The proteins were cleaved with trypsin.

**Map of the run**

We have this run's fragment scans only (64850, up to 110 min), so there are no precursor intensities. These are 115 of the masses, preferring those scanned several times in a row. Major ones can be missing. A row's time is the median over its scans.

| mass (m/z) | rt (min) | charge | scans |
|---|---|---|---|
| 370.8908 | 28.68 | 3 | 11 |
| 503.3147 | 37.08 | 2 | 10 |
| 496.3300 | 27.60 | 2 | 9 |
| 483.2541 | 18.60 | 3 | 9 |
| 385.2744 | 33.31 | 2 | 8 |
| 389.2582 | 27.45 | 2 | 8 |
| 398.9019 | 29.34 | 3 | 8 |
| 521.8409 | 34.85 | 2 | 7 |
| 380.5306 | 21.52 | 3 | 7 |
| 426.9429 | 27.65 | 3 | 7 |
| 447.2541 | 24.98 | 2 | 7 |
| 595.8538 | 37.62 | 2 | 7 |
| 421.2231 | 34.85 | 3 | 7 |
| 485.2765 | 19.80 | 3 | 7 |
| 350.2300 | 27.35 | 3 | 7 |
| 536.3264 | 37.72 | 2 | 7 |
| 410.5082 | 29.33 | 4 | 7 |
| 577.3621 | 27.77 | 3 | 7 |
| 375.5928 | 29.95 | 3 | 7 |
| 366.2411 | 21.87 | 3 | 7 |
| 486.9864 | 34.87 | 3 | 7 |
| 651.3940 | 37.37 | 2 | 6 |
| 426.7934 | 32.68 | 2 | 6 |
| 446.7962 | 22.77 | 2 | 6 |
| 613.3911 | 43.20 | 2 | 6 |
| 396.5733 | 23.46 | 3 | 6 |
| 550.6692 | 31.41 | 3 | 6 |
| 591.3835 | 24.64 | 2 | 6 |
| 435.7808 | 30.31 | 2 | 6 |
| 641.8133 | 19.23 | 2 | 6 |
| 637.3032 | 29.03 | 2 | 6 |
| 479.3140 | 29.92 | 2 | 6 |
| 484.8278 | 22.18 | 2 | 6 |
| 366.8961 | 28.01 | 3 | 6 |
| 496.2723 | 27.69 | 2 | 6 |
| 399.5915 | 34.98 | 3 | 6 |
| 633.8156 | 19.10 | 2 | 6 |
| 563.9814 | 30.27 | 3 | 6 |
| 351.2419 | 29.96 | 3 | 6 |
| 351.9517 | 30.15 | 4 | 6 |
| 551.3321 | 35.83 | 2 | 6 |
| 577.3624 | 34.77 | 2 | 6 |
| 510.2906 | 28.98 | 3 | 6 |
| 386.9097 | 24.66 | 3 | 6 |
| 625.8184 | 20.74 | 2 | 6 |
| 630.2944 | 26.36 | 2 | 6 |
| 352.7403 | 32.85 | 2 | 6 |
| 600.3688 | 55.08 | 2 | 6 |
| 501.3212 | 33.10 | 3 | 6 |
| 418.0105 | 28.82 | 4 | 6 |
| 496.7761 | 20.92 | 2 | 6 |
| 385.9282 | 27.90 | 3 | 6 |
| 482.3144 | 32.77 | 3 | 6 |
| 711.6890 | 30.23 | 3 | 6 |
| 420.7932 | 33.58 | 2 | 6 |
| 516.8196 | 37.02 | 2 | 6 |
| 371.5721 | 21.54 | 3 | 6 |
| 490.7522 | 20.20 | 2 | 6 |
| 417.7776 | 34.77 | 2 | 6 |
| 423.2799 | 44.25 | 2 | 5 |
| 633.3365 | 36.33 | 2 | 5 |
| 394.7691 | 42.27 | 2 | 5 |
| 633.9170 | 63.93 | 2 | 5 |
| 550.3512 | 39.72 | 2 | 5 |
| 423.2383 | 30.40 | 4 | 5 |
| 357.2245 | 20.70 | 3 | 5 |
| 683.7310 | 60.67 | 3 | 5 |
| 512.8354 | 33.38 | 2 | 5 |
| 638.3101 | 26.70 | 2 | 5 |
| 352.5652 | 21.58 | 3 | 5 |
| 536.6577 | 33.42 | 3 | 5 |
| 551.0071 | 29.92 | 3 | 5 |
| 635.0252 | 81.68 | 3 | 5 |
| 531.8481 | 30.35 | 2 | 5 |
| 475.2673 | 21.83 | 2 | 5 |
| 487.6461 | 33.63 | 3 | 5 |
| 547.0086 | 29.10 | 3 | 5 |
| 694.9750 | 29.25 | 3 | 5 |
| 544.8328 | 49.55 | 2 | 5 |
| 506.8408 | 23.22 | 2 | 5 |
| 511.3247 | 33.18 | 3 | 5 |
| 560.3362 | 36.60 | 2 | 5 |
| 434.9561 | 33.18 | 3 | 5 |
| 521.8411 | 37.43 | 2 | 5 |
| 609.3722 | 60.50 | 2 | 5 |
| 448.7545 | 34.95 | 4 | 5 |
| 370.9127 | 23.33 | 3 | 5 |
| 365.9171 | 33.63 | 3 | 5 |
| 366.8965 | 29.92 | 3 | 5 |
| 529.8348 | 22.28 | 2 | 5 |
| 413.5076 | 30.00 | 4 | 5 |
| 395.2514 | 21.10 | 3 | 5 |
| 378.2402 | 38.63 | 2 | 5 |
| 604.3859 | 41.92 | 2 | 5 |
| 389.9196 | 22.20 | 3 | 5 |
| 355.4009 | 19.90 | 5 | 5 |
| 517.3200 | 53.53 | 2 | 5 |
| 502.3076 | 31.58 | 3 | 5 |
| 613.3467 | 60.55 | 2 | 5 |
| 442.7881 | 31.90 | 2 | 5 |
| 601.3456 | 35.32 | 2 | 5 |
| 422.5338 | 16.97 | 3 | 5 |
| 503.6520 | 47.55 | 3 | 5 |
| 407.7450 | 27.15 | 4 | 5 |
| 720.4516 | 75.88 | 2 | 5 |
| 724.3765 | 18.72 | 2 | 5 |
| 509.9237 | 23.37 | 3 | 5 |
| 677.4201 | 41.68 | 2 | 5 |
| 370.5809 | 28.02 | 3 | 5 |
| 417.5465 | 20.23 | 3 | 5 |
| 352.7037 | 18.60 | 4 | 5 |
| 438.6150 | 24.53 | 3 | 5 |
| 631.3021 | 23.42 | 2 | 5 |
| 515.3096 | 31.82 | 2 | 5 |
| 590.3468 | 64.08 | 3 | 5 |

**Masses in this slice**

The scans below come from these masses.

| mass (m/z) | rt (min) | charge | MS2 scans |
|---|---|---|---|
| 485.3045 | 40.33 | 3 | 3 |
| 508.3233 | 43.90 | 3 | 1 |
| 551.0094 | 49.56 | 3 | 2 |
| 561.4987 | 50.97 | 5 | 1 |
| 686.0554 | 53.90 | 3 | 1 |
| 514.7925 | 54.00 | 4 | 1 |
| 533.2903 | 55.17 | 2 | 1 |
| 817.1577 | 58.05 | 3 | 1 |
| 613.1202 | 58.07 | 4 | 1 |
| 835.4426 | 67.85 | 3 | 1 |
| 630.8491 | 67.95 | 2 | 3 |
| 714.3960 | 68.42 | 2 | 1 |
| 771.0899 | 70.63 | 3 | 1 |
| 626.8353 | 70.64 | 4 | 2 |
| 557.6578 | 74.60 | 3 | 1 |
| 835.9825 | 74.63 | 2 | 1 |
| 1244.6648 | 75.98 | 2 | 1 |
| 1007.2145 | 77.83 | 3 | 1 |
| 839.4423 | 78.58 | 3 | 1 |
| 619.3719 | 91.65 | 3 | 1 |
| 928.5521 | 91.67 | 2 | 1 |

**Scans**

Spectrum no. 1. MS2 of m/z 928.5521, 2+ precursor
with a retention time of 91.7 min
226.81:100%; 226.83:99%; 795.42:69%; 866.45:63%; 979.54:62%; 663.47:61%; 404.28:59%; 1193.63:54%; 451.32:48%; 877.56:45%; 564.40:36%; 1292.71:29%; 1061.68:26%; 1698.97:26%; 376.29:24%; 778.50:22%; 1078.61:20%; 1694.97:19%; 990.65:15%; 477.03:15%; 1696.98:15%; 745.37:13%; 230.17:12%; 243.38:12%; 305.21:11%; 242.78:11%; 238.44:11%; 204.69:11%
Call: [TMTpro]-VFEDAIVDVLK[TMTpro] 99%
Explained peaks:
m/z 451.32: y1
m/z 564.40: y2
m/z 663.47: y3
m/z 778.50: y4
m/z 877.56: y5
m/z 990.65: y6
m/z 1061.68: y7
m/z 404.28: b1
m/z 795.42: b4
m/z 866.45: b5
m/z 979.54: b6
m/z 1078.61: b7
m/z 1193.63: b8
m/z 1292.71: b9
m/z 376.29: a1
m/z 305.21: cleaved tag

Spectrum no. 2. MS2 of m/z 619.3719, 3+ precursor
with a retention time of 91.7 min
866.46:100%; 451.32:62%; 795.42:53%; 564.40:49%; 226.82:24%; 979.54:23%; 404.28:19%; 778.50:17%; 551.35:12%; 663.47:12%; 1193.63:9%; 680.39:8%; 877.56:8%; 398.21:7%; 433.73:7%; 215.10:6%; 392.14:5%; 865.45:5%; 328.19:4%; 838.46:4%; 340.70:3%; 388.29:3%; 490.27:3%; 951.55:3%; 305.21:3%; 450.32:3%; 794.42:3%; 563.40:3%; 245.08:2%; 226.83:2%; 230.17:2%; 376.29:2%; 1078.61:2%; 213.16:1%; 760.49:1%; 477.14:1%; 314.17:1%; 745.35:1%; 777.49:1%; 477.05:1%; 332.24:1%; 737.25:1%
Same neutral mass as scan 1, at another charge and at about the same time. Recurring here: scan 1's b6, b7, b8, y1, y2, y3, y4 and y5.
Call: [TMTpro]-VFEDAIVDVLK[TMTpro] 99%
Explained peaks:
m/z 451.32: y1
m/z 564.40: y2
m/z 663.47: y3
m/z 332.24: y3^2+
m/z 778.50: y4
m/z 877.56: y5
m/z 404.28: b1
m/z 551.35: b2
m/z 680.39: b3
m/z 795.42: b4
m/z 866.46: b5
m/z 979.54: b6
m/z 1078.61: b7
m/z 1193.63: b8
m/z 760.49: y4-18
m/z 376.29: a1
m/z 838.46: a5
m/z 951.55: a6
m/z 213.16: int(IV)
m/z 215.10: int(VD)
m/z 245.08: int(ED)
m/z 314.17: int(VDV)
m/z 328.19: int(IVD)
m/z 392.14: int(FED)
m/z 305.21: cleaved tag

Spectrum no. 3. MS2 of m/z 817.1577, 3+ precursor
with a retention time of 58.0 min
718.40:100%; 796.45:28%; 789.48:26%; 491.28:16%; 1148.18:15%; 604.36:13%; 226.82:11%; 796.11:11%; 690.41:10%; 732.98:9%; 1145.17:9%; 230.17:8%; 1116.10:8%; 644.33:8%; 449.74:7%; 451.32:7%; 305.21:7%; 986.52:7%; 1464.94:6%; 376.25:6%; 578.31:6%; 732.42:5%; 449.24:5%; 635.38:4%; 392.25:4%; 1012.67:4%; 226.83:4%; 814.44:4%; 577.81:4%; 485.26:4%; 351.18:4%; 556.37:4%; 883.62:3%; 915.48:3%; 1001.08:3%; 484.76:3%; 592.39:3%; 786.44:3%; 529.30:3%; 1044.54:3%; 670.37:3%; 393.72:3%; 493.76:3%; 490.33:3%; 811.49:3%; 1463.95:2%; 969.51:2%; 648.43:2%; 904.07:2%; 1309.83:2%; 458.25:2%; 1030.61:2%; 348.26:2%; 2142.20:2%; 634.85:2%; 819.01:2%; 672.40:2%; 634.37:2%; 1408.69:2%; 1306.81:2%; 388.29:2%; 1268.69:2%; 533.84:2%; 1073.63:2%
Call: [TMTpro]-SHDGLTAPAIAVEK[TMTpro]K[TMTpro] 99%
Explained peaks:
m/z 451.32: y1
m/z 883.62: y2
m/z 1012.67: y3
m/z 556.37: y4^2+
m/z 648.43: y6^2+
m/z 1463.95: y8
m/z 392.25: b1
m/z 529.30: b2
m/z 644.33: b3
m/z 351.18: b4^2+
m/z 814.44: b5
m/z 915.48: b6
m/z 458.25: b6^2+
m/z 986.52: b7
m/z 493.76: b7^2+
m/z 577.81: b9^2+
m/z 449.24: b6-18^2+
m/z 484.76: b7-18^2+
m/z 786.44: a5
m/z 811.49: prec-17^3+
m/z 305.21: cleaved tag
m/z 485.26: b7-18^2+ iso1

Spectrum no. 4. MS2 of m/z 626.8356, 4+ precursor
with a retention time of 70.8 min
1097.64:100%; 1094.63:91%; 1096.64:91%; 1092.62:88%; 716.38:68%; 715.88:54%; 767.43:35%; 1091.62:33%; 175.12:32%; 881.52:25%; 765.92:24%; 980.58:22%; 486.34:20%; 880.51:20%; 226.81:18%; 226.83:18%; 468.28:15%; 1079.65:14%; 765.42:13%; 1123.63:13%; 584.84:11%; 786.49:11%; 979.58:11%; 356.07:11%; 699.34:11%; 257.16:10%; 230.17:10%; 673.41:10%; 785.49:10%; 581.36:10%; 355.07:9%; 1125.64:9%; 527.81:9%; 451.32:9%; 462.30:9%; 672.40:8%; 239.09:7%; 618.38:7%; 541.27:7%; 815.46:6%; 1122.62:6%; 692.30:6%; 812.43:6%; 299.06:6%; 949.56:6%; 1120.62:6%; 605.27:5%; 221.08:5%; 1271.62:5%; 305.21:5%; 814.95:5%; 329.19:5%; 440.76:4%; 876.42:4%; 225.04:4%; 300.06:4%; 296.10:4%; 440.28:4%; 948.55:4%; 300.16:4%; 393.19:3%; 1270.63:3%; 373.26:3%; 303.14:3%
Call: [TMTpro]-K[TMTpro]GEMNFDVVIASPDAM[Oxidation]R 90%
Explained peaks:
m/z 175.12: y1
m/z 393.19: y3
m/z 605.27: y5
m/z 303.14: y5^2+
m/z 692.30: y6
m/z 876.42: y8
m/z 462.30: b3^2+
m/z 527.81: b4^2+
m/z 584.84: b5^2+
m/z 715.88: b7^2+
m/z 765.42: b8^2+
m/z 814.95: b9^2+
m/z 329.19: y3-64
m/z 541.27: y5-64
m/z 699.34: y7-64
m/z 812.43: y8-64
m/z 305.21: cleaved tag
m/z 716.38: b7^2+ iso1
m/z 765.92: b8^2+ iso1
m/z 815.46: b9^2+ iso1
Probable second peptide in the scan: [TMTpro]-YIGELVVR (2+, m/z 626.88): y3 373.26, y4 486.34, b2 581.36, y6 672.40, b4 767.43, y7 785.49, b5 880.51, b6 979.58

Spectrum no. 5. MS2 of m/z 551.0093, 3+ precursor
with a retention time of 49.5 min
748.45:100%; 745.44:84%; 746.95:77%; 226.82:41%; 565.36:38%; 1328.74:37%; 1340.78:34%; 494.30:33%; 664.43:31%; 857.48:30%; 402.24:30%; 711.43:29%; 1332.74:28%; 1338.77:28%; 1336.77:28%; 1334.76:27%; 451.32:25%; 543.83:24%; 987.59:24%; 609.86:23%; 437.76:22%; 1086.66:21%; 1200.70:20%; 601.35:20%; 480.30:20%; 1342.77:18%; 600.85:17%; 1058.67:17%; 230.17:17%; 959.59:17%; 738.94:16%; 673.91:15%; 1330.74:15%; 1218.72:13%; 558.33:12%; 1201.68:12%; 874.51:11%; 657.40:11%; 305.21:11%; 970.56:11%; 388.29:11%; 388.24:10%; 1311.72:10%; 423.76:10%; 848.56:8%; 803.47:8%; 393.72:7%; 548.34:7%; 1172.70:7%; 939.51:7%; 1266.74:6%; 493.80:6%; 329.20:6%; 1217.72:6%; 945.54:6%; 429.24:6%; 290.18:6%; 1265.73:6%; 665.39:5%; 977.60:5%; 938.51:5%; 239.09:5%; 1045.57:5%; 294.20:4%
Call: [TMTpro]-NRVEAIVNK[TMTpro] 99%
Explained peaks:
m/z 451.32: y1
m/z 565.36: y2
m/z 664.43: y3
m/z 848.56: y5
m/z 977.60: y6
m/z 803.47: b4
m/z 402.24: b4^2+
m/z 874.51: b5
m/z 437.76: b5^2+
m/z 987.59: b6
m/z 494.30: b6^2+
m/z 1086.66: b7
m/z 543.83: b7^2+
m/z 1200.70: b8
m/z 600.85: b8^2+
m/z 548.34: y2-17
m/z 480.30: y6-18^2+
m/z 558.33: b2-17
m/z 657.40: b3-17
m/z 329.20: b3-17^2+
m/z 393.72: b4-17^2+
m/z 857.48: b5-17
m/z 429.24: b5-17^2+
m/z 970.56: b6-17
m/z 959.59: a6
m/z 1058.67: a7
m/z 1172.70: a8
m/z 305.21: cleaved tag

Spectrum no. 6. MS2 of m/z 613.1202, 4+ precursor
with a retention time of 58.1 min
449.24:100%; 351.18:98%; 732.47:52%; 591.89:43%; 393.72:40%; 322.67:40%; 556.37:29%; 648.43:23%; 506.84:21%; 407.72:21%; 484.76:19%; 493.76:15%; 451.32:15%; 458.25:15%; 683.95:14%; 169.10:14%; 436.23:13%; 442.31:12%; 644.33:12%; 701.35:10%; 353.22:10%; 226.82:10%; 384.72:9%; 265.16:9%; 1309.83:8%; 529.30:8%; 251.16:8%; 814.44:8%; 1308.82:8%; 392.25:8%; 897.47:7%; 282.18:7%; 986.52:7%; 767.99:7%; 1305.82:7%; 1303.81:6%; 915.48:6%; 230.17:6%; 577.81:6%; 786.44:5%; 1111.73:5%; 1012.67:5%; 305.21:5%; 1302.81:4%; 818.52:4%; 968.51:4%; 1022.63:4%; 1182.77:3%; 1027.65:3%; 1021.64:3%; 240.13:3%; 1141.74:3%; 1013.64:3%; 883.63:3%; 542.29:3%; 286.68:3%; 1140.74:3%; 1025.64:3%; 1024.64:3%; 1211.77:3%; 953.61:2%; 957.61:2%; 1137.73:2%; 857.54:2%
Same neutral mass as scan 3, at another charge and at about the same time. Shared peaks include scan 3's b7, b7^2+, b9^2+, y1, y2, y3, y4^2+ and y6^2+.
Call: [TMTpro]-SHDGLTAPAIAVEK[TMTpro]K[TMTpro] 99%
Explained peaks:
m/z 451.32: y1
m/z 883.63: y2
m/z 442.31: y2^2+
m/z 1012.67: y3
m/z 506.84: y3^2+
m/z 1111.73: y4
m/z 556.37: y4^2+
m/z 1182.77: y5
m/z 591.89: y5^2+
m/z 648.43: y6^2+
m/z 683.95: y7^2+
m/z 732.47: y8^2+
m/z 767.99: y9^2+
m/z 818.52: y10^2+
m/z 392.25: b1
m/z 529.30: b2
m/z 265.16: b2^2+
m/z 644.33: b3
m/z 322.67: b3^2+
m/z 701.35: b4
m/z 351.18: b4^2+
m/z 814.44: b5
m/z 407.72: b5^2+
m/z 915.48: b6
m/z 458.25: b6^2+
m/z 986.52: b7
m/z 493.76: b7^2+
m/z 542.29: b8^2+
m/z 577.81: b9^2+
m/z 897.47: b6-18
m/z 449.24: b6-18^2+
m/z 968.51: b7-18
m/z 484.76: b7-18^2+
m/z 786.44: a5
m/z 169.10: int(AP)
m/z 240.13: int(APA)
m/z 282.18: int(PAI)
m/z 353.22: int(APAI)
m/z 305.21: cleaved tag

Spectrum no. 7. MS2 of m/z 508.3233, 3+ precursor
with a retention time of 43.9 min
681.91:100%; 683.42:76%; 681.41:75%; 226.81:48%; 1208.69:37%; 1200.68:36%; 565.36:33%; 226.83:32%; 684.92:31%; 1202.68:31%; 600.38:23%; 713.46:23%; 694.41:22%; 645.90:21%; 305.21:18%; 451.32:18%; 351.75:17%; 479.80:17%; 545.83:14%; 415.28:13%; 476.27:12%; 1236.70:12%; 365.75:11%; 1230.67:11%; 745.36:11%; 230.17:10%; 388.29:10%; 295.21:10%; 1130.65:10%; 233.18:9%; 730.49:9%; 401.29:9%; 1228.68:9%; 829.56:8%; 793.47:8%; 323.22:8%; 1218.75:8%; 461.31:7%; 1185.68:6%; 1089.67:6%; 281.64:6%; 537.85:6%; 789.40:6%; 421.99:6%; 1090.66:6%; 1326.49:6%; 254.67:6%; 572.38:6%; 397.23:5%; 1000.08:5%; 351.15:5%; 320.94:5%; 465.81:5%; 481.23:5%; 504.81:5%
Call: [TMTpro]-RGVIVEGGK[TMTpro] 99%
Explained peaks:
m/z 451.32: y1
m/z 254.67: y2^2+
m/z 565.36: y3
m/z 694.41: y4
m/z 793.47: y5
m/z 730.49: b4
m/z 365.75: b4^2+
m/z 829.56: b5
m/z 415.28: b5^2+
m/z 479.80: b6^2+
m/z 600.38: b3-17
m/z 713.46: b4-17
m/z 305.21: cleaved tag

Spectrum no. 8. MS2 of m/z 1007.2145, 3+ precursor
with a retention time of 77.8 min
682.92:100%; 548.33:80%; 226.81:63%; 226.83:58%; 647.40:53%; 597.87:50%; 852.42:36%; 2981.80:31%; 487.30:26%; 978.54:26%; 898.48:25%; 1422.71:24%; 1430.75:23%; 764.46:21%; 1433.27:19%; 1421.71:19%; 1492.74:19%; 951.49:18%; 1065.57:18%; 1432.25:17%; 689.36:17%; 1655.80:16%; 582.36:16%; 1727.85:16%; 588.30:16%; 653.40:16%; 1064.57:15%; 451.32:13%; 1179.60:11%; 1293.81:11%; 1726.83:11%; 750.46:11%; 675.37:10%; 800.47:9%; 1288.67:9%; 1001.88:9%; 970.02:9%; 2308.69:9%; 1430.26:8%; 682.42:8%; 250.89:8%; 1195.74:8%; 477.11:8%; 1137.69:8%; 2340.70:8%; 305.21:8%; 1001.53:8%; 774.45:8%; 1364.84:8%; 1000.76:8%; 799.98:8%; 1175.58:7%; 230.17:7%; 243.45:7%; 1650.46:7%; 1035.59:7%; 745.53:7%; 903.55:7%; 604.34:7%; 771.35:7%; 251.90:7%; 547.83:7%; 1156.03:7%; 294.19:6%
Call: [TMTpro]-SK[TMTpro]GVDVVAYANQDLVYSDLAAGR 99%
Explained peaks:
m/z 487.30: y5
m/z 689.36: y7
m/z 852.42: y8
m/z 951.49: y9
m/z 1064.57: y10
m/z 1179.60: y11
m/z 1421.71: y13
m/z 1492.74: y14
m/z 1655.80: y15
m/z 1726.83: y16
m/z 548.33: b5^2+
m/z 597.87: b6^2+
m/z 1293.81: b7
m/z 647.40: b7^2+
m/z 1364.84: b8
m/z 682.92: b8^2+
m/z 764.46: b9^2+
m/z 799.98: b10^2+
m/z 978.54: b13^2+
m/z 970.02: b13-17^2+
m/z 305.21: cleaved tag
m/z 800.47: b10^2+ iso1
m/z 1065.57: y10 iso1
m/z 1422.71: y13 iso1
m/z 1727.85: y16 iso1

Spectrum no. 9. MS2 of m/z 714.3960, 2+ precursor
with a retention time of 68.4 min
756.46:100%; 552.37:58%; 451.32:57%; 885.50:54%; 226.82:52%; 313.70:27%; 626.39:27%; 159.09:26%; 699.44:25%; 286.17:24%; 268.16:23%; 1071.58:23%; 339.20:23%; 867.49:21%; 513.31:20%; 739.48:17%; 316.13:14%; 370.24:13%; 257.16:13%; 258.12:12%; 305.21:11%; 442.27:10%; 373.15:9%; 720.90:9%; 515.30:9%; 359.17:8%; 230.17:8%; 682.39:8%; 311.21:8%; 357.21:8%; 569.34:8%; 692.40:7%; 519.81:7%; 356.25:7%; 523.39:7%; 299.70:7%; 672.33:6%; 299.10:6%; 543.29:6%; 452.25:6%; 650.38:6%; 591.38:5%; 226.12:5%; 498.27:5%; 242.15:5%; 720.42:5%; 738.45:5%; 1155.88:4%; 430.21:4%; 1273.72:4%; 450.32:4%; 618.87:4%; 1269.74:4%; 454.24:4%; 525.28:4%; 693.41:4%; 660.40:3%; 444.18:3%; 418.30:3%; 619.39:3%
Call: LATAWEGFTK[TMTpro] 99%
Explained peaks:
m/z 451.32: y1
m/z 552.37: y2
m/z 699.44: y3
m/z 756.46: y4
m/z 885.50: y5
m/z 1071.58: y6
m/z 286.17: b3
m/z 357.21: b4
m/z 543.29: b5
m/z 672.33: b6
m/z 738.45: y4-18
m/z 867.49: y5-18
m/z 268.16: b3-18
m/z 339.20: b4-18
m/z 515.30: a5
m/z 258.12: int(AW)
m/z 316.13: int(WE)
m/z 359.17: int(TAW)
m/z 373.15: int(WEG)
m/z 430.21: int(ATAW)
m/z 159.09: Imm-W
m/z 305.21: cleaved tag

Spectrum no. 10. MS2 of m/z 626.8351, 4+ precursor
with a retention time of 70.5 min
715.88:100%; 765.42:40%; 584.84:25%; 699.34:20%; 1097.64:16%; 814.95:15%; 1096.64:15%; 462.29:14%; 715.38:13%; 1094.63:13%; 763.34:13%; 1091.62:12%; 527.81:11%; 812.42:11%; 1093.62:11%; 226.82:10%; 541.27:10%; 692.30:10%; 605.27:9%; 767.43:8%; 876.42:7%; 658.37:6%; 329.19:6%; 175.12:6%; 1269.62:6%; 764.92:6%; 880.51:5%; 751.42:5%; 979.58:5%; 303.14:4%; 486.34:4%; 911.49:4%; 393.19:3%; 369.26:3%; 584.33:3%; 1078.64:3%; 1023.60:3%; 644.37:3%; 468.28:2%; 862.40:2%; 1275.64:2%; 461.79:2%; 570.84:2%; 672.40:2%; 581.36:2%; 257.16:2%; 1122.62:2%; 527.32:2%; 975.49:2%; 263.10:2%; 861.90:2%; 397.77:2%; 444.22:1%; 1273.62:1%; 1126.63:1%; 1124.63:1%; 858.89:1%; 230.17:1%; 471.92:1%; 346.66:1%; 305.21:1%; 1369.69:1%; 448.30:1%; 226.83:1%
The same precursor as scan 4 and at about the same time. The peaks in common include scan 4's b8^2+, b9^2+, y1, y3, y5, y5^2+, y6 and y8.
Call: [TMTpro]-K[TMTpro]GEMNFDVVIASPDAM[Oxidation]R 99%
Explained peaks:
m/z 175.12: y1
m/z 393.19: y3
m/z 605.27: y5
m/z 303.14: y5^2+
m/z 692.30: y6
m/z 346.66: y6^2+
m/z 763.34: y7
m/z 876.42: y8
m/z 975.49: y9
m/z 369.26: b1^2+
m/z 397.77: b2^2+
m/z 462.29: b3^2+
m/z 527.81: b4^2+
m/z 584.84: b5^2+
m/z 658.37: b6^2+
m/z 715.88: b7^2+
m/z 765.42: b8^2+
m/z 814.95: b9^2+
m/z 329.19: y3-64
m/z 444.22: y4-64
m/z 541.27: y5-64
m/z 699.34: y7-64
m/z 812.42: y8-64
m/z 911.49: y9-64
m/z 263.10: int(FD)
m/z 305.21: cleaved tag
Probable second peptide in the scan: [TMTpro]-YIGELVVR (2+, m/z 626.88): y4 486.34, b2 581.36, y6 672.40, b4 767.43, b5 880.51, b6 979.58, b7 1078.64

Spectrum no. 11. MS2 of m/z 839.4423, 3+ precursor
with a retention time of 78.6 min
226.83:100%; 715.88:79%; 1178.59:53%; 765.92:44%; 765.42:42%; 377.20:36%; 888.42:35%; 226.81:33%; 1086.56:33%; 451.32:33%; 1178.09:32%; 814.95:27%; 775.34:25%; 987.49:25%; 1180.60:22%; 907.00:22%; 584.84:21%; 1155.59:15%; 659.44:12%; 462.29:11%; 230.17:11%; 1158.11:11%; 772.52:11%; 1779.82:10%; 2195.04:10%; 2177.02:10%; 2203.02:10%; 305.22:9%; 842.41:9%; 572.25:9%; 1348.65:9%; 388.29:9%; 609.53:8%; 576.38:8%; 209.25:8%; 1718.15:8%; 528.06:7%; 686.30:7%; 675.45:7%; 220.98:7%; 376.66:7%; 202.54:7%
Against scan 4, this peptide measures about 11.99 Da heavier. Recurring here: that scan's b3^2+, b5^2+, b7^2+, b8^2+ and b9^2+. Shifted by that mass: scan 4's y8 to 888.42.
Call: [TMTpro]-K[TMTpro]GEMNFDVVIAS[Formyl]PDAMR 90%
Explained peaks:
m/z 377.20: y3
m/z 775.34: y7
m/z 888.42: y8
m/z 987.49: y9
m/z 1086.56: y10
m/z 1348.65: y12
m/z 1779.82: y16
m/z 462.29: b3^2+
m/z 584.84: b5^2+
m/z 715.88: b7^2+
m/z 765.42: b8^2+
m/z 814.95: b9^2+
m/z 572.25: y5-17
m/z 305.22: cleaved tag
m/z 765.92: b8^2+ iso1

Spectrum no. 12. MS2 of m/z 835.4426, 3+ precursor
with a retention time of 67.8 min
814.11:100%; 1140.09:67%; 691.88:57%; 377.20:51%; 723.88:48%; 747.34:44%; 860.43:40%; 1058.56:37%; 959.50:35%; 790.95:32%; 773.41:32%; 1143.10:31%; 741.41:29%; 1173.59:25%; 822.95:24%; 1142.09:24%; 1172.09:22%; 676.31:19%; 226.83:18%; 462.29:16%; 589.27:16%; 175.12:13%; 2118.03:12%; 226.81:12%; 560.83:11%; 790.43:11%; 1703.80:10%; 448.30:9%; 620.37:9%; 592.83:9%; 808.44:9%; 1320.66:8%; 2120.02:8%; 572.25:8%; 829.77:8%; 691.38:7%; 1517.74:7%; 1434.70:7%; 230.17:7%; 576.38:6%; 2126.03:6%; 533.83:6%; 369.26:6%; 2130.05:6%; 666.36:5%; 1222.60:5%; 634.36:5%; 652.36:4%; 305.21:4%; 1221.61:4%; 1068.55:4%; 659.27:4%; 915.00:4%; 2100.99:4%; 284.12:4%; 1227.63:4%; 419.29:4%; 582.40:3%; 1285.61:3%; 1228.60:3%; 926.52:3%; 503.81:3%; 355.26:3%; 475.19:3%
Same neutral mass as scan 10, in a different charge state, but 3 min earlier. A modification may sit on another residue here, which would move the fragments between the two sites. Shared peaks include that scan's b1^2+, b3^2+ and y1.
Call: [TMTpro]-K[TMTpro]GEM[Oxidation]NFDVVIASPDAMR 99%
Explained peaks:
m/z 175.12: y1
m/z 377.20: y3
m/z 589.27: y5
m/z 676.31: y6
m/z 747.34: y7
m/z 860.43: y8
m/z 959.50: y9
m/z 1058.56: y10
m/z 1173.59: y11
m/z 1320.66: y12
m/z 1434.70: y13
m/z 369.26: b1^2+
m/z 462.29: b3^2+
m/z 592.83: b5^2+
m/z 666.36: b6^2+
m/z 723.88: b7^2+
m/z 773.41: b8^2+
m/z 822.95: b9^2+
m/z 915.00: b11^2+
m/z 475.19: y4-17
m/z 572.25: y5-17
m/z 659.27: y6-17
m/z 1517.74: y14-64
m/z 1703.80: y16-64
m/z 814.11: prec-64^3+
m/z 829.77: prec-17^3+
m/z 284.12: int(PDA)
m/z 305.21: cleaved tag

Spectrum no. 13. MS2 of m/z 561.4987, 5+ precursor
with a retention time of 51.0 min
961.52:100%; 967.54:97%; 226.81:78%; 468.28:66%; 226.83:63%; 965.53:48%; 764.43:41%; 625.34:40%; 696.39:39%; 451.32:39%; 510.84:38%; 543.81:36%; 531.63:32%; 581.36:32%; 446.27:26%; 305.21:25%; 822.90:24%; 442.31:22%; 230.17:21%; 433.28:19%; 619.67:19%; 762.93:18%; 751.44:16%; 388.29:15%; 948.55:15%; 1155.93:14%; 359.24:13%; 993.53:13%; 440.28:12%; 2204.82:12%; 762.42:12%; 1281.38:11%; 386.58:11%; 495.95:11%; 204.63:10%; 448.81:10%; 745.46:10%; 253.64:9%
Call: [TMTpro]-YLDSM[Oxidation]DAWNTEHHK[TMTpro]K[TMTpro] 99%
Explained peaks:
m/z 451.32: y1
m/z 442.31: y2^2+
m/z 510.84: y3^2+
m/z 386.58: y4^3+
m/z 751.44: y7^2+
m/z 625.34: y10^3+
m/z 468.28: b1
m/z 581.36: b2
m/z 696.39: b3
m/z 440.28: a1
m/z 305.21: cleaved tag

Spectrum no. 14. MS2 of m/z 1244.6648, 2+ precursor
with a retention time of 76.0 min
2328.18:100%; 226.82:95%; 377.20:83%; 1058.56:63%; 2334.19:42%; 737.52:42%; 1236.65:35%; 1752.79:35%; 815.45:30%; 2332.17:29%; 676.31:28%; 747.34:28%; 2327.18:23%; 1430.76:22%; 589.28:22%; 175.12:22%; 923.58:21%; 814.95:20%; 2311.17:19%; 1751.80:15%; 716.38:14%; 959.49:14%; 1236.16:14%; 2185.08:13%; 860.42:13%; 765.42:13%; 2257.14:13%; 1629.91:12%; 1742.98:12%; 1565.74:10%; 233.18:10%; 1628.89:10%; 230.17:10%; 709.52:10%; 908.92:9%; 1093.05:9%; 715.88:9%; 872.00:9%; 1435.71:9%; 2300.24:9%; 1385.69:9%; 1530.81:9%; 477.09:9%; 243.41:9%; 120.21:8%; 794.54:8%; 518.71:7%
Relative to scan 12, this peptide measures about 15.99 Da lighter. The peaks in common include that scan's y1, y3, y5, y6, y7, y8, y9 and y10. Shifted by that mass, divided by the ion's charge: that scan's b8^2+ to 765.42, b9^2+ to 814.95.
Call: [TMTpro]-K[TMTpro]GEMNFDVVIASPDAMR 99%
Explained peaks:
m/z 175.12: y1
m/z 377.20: y3
m/z 589.28: y5
m/z 676.31: y6
m/z 747.34: y7
m/z 860.42: y8
m/z 959.49: y9
m/z 1058.56: y10
m/z 1565.74: y14
m/z 1751.80: y16
m/z 737.52: b1
m/z 794.54: b2
m/z 923.58: b3
m/z 1430.76: b7
m/z 765.42: b8^2+
m/z 1628.89: b9
m/z 814.95: b9^2+
m/z 709.52: a1
m/z 815.45: b9^2+ iso1
m/z 1629.91: b9 iso1

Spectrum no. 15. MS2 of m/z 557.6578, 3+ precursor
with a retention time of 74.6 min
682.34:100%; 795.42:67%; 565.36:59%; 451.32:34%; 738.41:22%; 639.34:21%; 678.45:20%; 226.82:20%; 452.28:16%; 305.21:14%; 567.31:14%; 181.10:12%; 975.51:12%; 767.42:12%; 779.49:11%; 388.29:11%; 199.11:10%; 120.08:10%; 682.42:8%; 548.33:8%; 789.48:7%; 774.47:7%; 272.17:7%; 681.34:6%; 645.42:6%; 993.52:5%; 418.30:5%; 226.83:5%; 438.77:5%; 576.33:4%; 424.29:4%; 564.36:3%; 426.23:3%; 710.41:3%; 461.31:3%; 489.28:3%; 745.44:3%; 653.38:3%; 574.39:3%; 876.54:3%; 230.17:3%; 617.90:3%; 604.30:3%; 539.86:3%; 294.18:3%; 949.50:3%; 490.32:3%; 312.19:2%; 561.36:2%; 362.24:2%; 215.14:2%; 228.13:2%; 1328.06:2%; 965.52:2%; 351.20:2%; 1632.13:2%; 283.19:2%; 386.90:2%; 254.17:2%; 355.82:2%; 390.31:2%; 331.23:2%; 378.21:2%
Call: [TMTpro]-FN[Deamidated]DLPTLNK[TMTpro] 99%
Explained peaks:
m/z 451.32: y1
m/z 565.36: y2
m/z 283.19: y2^2+
m/z 678.45: y3
m/z 779.49: y4
m/z 876.54: y5
m/z 438.77: y5^2+
m/z 452.28: b1
m/z 567.31: b2
m/z 682.34: b3
m/z 795.42: b4
m/z 993.52: b6
m/z 548.33: y2-17
m/z 975.51: b6-18
m/z 424.29: a1
m/z 767.42: a4
m/z 965.52: a6
m/z 181.10: int(PT-18)
m/z 199.11: int(PT)
m/z 215.14: int(TL)
m/z 228.13: int(LN)
m/z 294.18: int(LPT-18)
m/z 312.19: int(LPT)
m/z 426.23: int(PTLN)
m/z 120.08: Imm-F
m/z 305.21: cleaved tag

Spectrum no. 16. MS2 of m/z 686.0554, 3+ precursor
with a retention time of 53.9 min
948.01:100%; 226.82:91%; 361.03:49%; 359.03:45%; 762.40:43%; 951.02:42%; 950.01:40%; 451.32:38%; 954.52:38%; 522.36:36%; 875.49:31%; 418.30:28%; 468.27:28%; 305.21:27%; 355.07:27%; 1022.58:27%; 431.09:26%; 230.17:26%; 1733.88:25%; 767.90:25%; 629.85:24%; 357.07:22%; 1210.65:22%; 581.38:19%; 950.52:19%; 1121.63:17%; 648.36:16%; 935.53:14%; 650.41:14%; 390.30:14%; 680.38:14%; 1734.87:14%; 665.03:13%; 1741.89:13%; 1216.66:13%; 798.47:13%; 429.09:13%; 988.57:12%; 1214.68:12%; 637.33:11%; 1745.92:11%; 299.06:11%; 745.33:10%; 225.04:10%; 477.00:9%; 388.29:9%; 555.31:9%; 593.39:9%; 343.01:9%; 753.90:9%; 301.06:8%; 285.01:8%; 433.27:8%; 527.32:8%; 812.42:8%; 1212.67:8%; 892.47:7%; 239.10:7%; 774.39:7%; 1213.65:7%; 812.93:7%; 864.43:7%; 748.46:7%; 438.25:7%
Call: [TMTpro]-YVRPDVSHFEAK[TMTpro] 99%
Explained peaks:
m/z 451.32: y1
m/z 522.36: y2
m/z 798.47: y4
m/z 935.53: b5
m/z 468.27: b5^2+
m/z 1121.63: b7
m/z 629.85: b8^2+
m/z 767.90: b10^2+
m/z 680.38: prec-17^3+
m/z 305.21: cleaved tag

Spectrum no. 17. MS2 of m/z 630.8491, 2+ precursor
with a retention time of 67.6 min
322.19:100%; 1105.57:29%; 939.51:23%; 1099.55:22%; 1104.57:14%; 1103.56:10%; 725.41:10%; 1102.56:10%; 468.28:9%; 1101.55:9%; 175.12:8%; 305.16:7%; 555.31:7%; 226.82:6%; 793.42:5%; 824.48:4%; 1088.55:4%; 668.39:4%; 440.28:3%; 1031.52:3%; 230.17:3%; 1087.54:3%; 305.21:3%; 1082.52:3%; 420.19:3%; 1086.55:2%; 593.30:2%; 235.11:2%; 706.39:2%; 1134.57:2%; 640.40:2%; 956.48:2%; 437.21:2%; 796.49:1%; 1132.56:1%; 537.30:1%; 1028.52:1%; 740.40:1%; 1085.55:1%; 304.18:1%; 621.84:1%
Call: [TMTpro]-YSLGVDFR 99%
Explained peaks:
m/z 175.12: y1
m/z 322.19: y2
m/z 437.21: y3
m/z 593.30: y5
m/z 706.39: y6
m/z 793.42: y7
m/z 468.28: b1
m/z 555.31: b2
m/z 668.39: b3
m/z 725.41: b4
m/z 824.48: b5
m/z 939.51: b6
m/z 304.18: y2-18
m/z 305.16: y2-17
m/z 420.19: y3-17
m/z 537.30: b2-18
m/z 440.28: a1
m/z 640.40: a3
m/z 796.49: a5
m/z 621.84: prec-18^2+
m/z 305.21: cleaved tag

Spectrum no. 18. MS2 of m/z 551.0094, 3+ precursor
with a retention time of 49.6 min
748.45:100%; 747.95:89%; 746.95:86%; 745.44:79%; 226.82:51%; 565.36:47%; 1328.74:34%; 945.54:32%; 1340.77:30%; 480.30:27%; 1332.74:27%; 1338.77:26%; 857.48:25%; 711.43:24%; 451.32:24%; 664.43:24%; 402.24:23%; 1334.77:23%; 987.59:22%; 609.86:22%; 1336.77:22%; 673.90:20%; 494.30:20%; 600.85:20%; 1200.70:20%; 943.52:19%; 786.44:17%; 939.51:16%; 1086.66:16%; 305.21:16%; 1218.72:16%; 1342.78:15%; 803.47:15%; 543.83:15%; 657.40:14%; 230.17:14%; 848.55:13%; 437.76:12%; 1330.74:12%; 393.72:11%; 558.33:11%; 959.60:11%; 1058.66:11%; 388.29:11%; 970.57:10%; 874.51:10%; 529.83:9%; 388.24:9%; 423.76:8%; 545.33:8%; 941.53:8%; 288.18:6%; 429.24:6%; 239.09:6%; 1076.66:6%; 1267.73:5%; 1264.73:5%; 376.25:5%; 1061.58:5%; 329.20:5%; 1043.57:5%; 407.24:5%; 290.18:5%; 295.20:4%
The same precursor as scan 5 and at about the same time. The peaks in common include scan 5's b7, b7^2+, b8, b8^2+, y1, y2, y3 and y5.
Call: [TMTpro]-NRVEAIVNK[TMTpro] 99%
Explained peaks:
m/z 451.32: y1
m/z 565.36: y2
m/z 664.43: y3
m/z 848.55: y5
m/z 1076.66: y7
m/z 288.18: b2^2+
m/z 803.47: b4
m/z 402.24: b4^2+
m/z 874.51: b5
m/z 437.76: b5^2+
m/z 987.59: b6
m/z 494.30: b6^2+
m/z 1086.66: b7
m/z 543.83: b7^2+
m/z 1200.70: b8
m/z 600.85: b8^2+
m/z 1058.66: y7-18
m/z 529.83: y7-18^2+
m/z 558.33: b2-17
m/z 657.40: b3-17
m/z 329.20: b3-17^2+
m/z 786.44: b4-17
m/z 393.72: b4-17^2+
m/z 857.48: b5-17
m/z 429.24: b5-17^2+
m/z 970.57: b6-17
m/z 959.60: a6
m/z 545.33: prec-17^3+
m/z 305.21: cleaved tag

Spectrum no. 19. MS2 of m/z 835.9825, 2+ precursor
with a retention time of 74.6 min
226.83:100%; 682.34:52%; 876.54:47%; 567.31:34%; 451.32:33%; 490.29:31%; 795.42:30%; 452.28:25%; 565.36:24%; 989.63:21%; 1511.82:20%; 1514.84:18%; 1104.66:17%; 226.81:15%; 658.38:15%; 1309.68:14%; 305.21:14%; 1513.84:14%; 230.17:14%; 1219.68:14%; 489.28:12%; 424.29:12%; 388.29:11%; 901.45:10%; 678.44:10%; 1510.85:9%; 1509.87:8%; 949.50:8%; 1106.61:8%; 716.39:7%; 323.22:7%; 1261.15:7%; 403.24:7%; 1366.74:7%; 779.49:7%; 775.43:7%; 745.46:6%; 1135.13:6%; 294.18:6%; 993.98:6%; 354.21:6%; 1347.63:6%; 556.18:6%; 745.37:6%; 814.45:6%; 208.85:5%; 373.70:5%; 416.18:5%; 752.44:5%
The same neutral mass as scan 15, at another charge and at about the same time. The peaks in common include that scan's b2, b3, b4, y1, y2, y3, y4 and y5.
Call: [TMTpro]-FN[Deamidated]DLPTLNK[TMTpro] 99%
Explained peaks:
m/z 451.32: y1
m/z 565.36: y2
m/z 678.44: y3
m/z 779.49: y4
m/z 876.54: y5
m/z 989.63: y6
m/z 1104.66: y7
m/z 1219.68: y8
m/z 452.28: b1
m/z 567.31: b2
m/z 682.34: b3
m/z 795.42: b4
m/z 1106.61: b7
m/z 424.29: a1
m/z 305.21: cleaved tag

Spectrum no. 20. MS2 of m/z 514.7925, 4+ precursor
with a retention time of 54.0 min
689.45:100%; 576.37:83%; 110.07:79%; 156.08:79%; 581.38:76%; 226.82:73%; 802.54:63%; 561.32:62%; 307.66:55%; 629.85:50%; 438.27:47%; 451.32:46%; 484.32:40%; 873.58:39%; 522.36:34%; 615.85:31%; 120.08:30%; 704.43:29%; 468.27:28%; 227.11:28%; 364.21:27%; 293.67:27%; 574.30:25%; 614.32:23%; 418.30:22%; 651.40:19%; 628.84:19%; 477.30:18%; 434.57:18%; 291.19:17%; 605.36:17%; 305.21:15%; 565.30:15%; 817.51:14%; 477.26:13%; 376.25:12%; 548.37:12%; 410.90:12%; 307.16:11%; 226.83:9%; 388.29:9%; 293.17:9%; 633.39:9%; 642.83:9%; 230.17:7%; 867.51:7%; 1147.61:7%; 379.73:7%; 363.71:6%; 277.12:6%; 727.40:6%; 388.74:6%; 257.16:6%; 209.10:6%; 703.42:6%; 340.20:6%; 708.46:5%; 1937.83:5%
Same neutral mass as scan 16, in a different charge state and at about the same time. Recurring here: scan 16's b5^2+, b8^2+, y1 and y2.
Call: [TMTpro]-YVRPDVSHFEAK[TMTpro] 99%
Explained peaks:
m/z 451.32: y1
m/z 522.36: y2
m/z 651.40: y3
m/z 468.27: b5^2+
m/z 561.32: b7^2+
m/z 629.85: b8^2+
m/z 633.39: y3-18
m/z 110.07: Imm-H
m/z 120.08: Imm-F
m/z 305.21: cleaved tag

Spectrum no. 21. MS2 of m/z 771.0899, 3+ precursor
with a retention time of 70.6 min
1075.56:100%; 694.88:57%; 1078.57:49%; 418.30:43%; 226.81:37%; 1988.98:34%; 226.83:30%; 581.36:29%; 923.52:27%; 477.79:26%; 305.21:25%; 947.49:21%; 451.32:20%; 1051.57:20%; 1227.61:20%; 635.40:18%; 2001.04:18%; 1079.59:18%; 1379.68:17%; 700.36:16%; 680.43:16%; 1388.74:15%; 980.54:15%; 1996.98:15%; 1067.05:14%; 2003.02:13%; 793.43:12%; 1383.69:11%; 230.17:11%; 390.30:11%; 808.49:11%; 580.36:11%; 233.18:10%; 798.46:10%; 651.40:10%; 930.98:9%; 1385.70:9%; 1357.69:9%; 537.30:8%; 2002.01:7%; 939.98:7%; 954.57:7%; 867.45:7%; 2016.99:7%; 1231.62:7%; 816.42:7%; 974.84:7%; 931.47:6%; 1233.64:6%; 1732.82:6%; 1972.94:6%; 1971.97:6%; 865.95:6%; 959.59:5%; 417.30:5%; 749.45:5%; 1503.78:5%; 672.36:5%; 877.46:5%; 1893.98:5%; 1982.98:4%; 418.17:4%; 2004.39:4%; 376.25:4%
Call: [TMTpro]-LYVQDGVYDRFAEK[TMTpro] 99%
Explained peaks:
m/z 451.32: y1
m/z 580.36: y2
m/z 651.40: y3
m/z 798.46: y4
m/z 954.57: y5
m/z 477.79: y5^2+
m/z 1388.74: y9
m/z 694.88: y9^2+
m/z 1503.78: y10
m/z 816.42: y11^2+
m/z 865.95: y12^2+
m/z 1893.98: y13
m/z 947.49: y13^2+
m/z 418.30: b1
m/z 581.36: b2
m/z 680.43: b3
m/z 808.49: b4
m/z 923.52: b5
m/z 980.54: b6
m/z 1357.69: b9
m/z 930.98: b13^2+
m/z 1051.57: y6-18
m/z 390.30: a1
m/z 305.21: cleaved tag

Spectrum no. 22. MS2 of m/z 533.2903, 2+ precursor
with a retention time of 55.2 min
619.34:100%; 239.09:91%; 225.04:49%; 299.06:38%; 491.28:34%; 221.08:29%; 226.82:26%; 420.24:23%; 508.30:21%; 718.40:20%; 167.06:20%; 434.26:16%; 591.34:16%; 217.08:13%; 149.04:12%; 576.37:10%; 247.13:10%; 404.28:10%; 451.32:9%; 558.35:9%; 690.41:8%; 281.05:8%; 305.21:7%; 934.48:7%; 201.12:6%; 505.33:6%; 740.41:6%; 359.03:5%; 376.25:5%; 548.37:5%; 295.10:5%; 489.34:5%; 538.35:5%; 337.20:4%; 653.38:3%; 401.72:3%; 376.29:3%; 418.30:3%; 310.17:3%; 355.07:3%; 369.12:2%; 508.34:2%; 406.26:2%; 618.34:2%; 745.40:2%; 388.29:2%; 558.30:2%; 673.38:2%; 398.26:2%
Call: [TMTpro]-DAQVTDL 95%
Explained peaks:
m/z 247.13: y2
m/z 420.24: b1
m/z 491.28: b2
m/z 619.34: b3
m/z 718.40: b4
m/z 934.48: b6
m/z 591.34: a3
m/z 690.41: a4
m/z 305.21: cleaved tag

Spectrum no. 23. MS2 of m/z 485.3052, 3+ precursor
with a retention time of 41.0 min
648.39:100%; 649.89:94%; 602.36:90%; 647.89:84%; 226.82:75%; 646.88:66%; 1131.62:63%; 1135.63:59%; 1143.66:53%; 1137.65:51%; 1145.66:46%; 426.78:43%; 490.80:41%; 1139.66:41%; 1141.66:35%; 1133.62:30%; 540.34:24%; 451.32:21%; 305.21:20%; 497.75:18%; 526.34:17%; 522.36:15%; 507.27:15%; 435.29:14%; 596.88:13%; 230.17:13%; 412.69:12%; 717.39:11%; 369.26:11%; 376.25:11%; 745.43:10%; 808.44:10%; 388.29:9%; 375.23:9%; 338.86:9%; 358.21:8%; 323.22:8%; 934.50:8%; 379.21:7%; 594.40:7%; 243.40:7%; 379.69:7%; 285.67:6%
Call: [TMTpro]-K[TMTpro]DQVLSR 98%
Explained peaks:
m/z 375.23: y3
m/z 602.36: y5
m/z 717.39: y6
m/z 369.26: b1^2+
m/z 426.78: b2^2+
m/z 490.80: b3^2+
m/z 540.34: b4^2+
m/z 596.88: b5^2+
m/z 358.21: y3-17
m/z 305.21: cleaved tag

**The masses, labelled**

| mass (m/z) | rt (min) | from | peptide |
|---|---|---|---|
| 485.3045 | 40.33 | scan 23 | [TMTpro]-K[TMTpro]DQVLSR |
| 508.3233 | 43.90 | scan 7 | [TMTpro]-RGVIVEGGK[TMTpro] |
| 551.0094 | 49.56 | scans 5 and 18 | [TMTpro]-NRVEAIVNK[TMTpro] |
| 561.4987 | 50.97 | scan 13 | [TMTpro]-YLDSM[Oxidation]DAWNTEHHK[TMTpro]K[TMTpro] |
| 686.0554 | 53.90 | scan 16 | [TMTpro]-YVRPDVSHFEAK[TMTpro] |
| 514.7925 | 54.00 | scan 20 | [TMTpro]-YVRPDVSHFEAK[TMTpro] |
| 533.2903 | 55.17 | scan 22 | [TMTpro]-DAQVTDL |
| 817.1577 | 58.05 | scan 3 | [TMTpro]-SHDGLTAPAIAVEK[TMTpro]K[TMTpro] |
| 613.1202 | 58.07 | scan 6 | [TMTpro]-SHDGLTAPAIAVEK[TMTpro]K[TMTpro] |
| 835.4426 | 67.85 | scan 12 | [TMTpro]-K[TMTpro]GEM[Oxidation]NFDVVIASPDAMR |
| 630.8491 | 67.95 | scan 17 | [TMTpro]-YSLGVDFR |
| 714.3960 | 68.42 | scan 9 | LATAWEGFTK[TMTpro] |
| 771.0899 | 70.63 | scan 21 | [TMTpro]-LYVQDGVYDRFAEK[TMTpro] |
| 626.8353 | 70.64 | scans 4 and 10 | [TMTpro]-K[TMTpro]GEMNFDVVIASPDAM[Oxidation]R |
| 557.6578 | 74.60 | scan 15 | [TMTpro]-FN[Deamidated]DLPTLNK[TMTpro] |
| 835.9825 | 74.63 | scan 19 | [TMTpro]-FN[Deamidated]DLPTLNK[TMTpro] |
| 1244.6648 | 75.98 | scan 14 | [TMTpro]-K[TMTpro]GEMNFDVVIASPDAMR |
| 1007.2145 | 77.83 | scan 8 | [TMTpro]-SK[TMTpro]GVDVVAYANQDLVYSDLAAGR |
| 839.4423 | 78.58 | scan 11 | [TMTpro]-K[TMTpro]GEMNFDVVIAS[Formyl]PDAMR |
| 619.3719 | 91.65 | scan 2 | [TMTpro]-VFEDAIVDVLK[TMTpro] |
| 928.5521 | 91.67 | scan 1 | [TMTpro]-VFEDAIVDVLK[TMTpro] |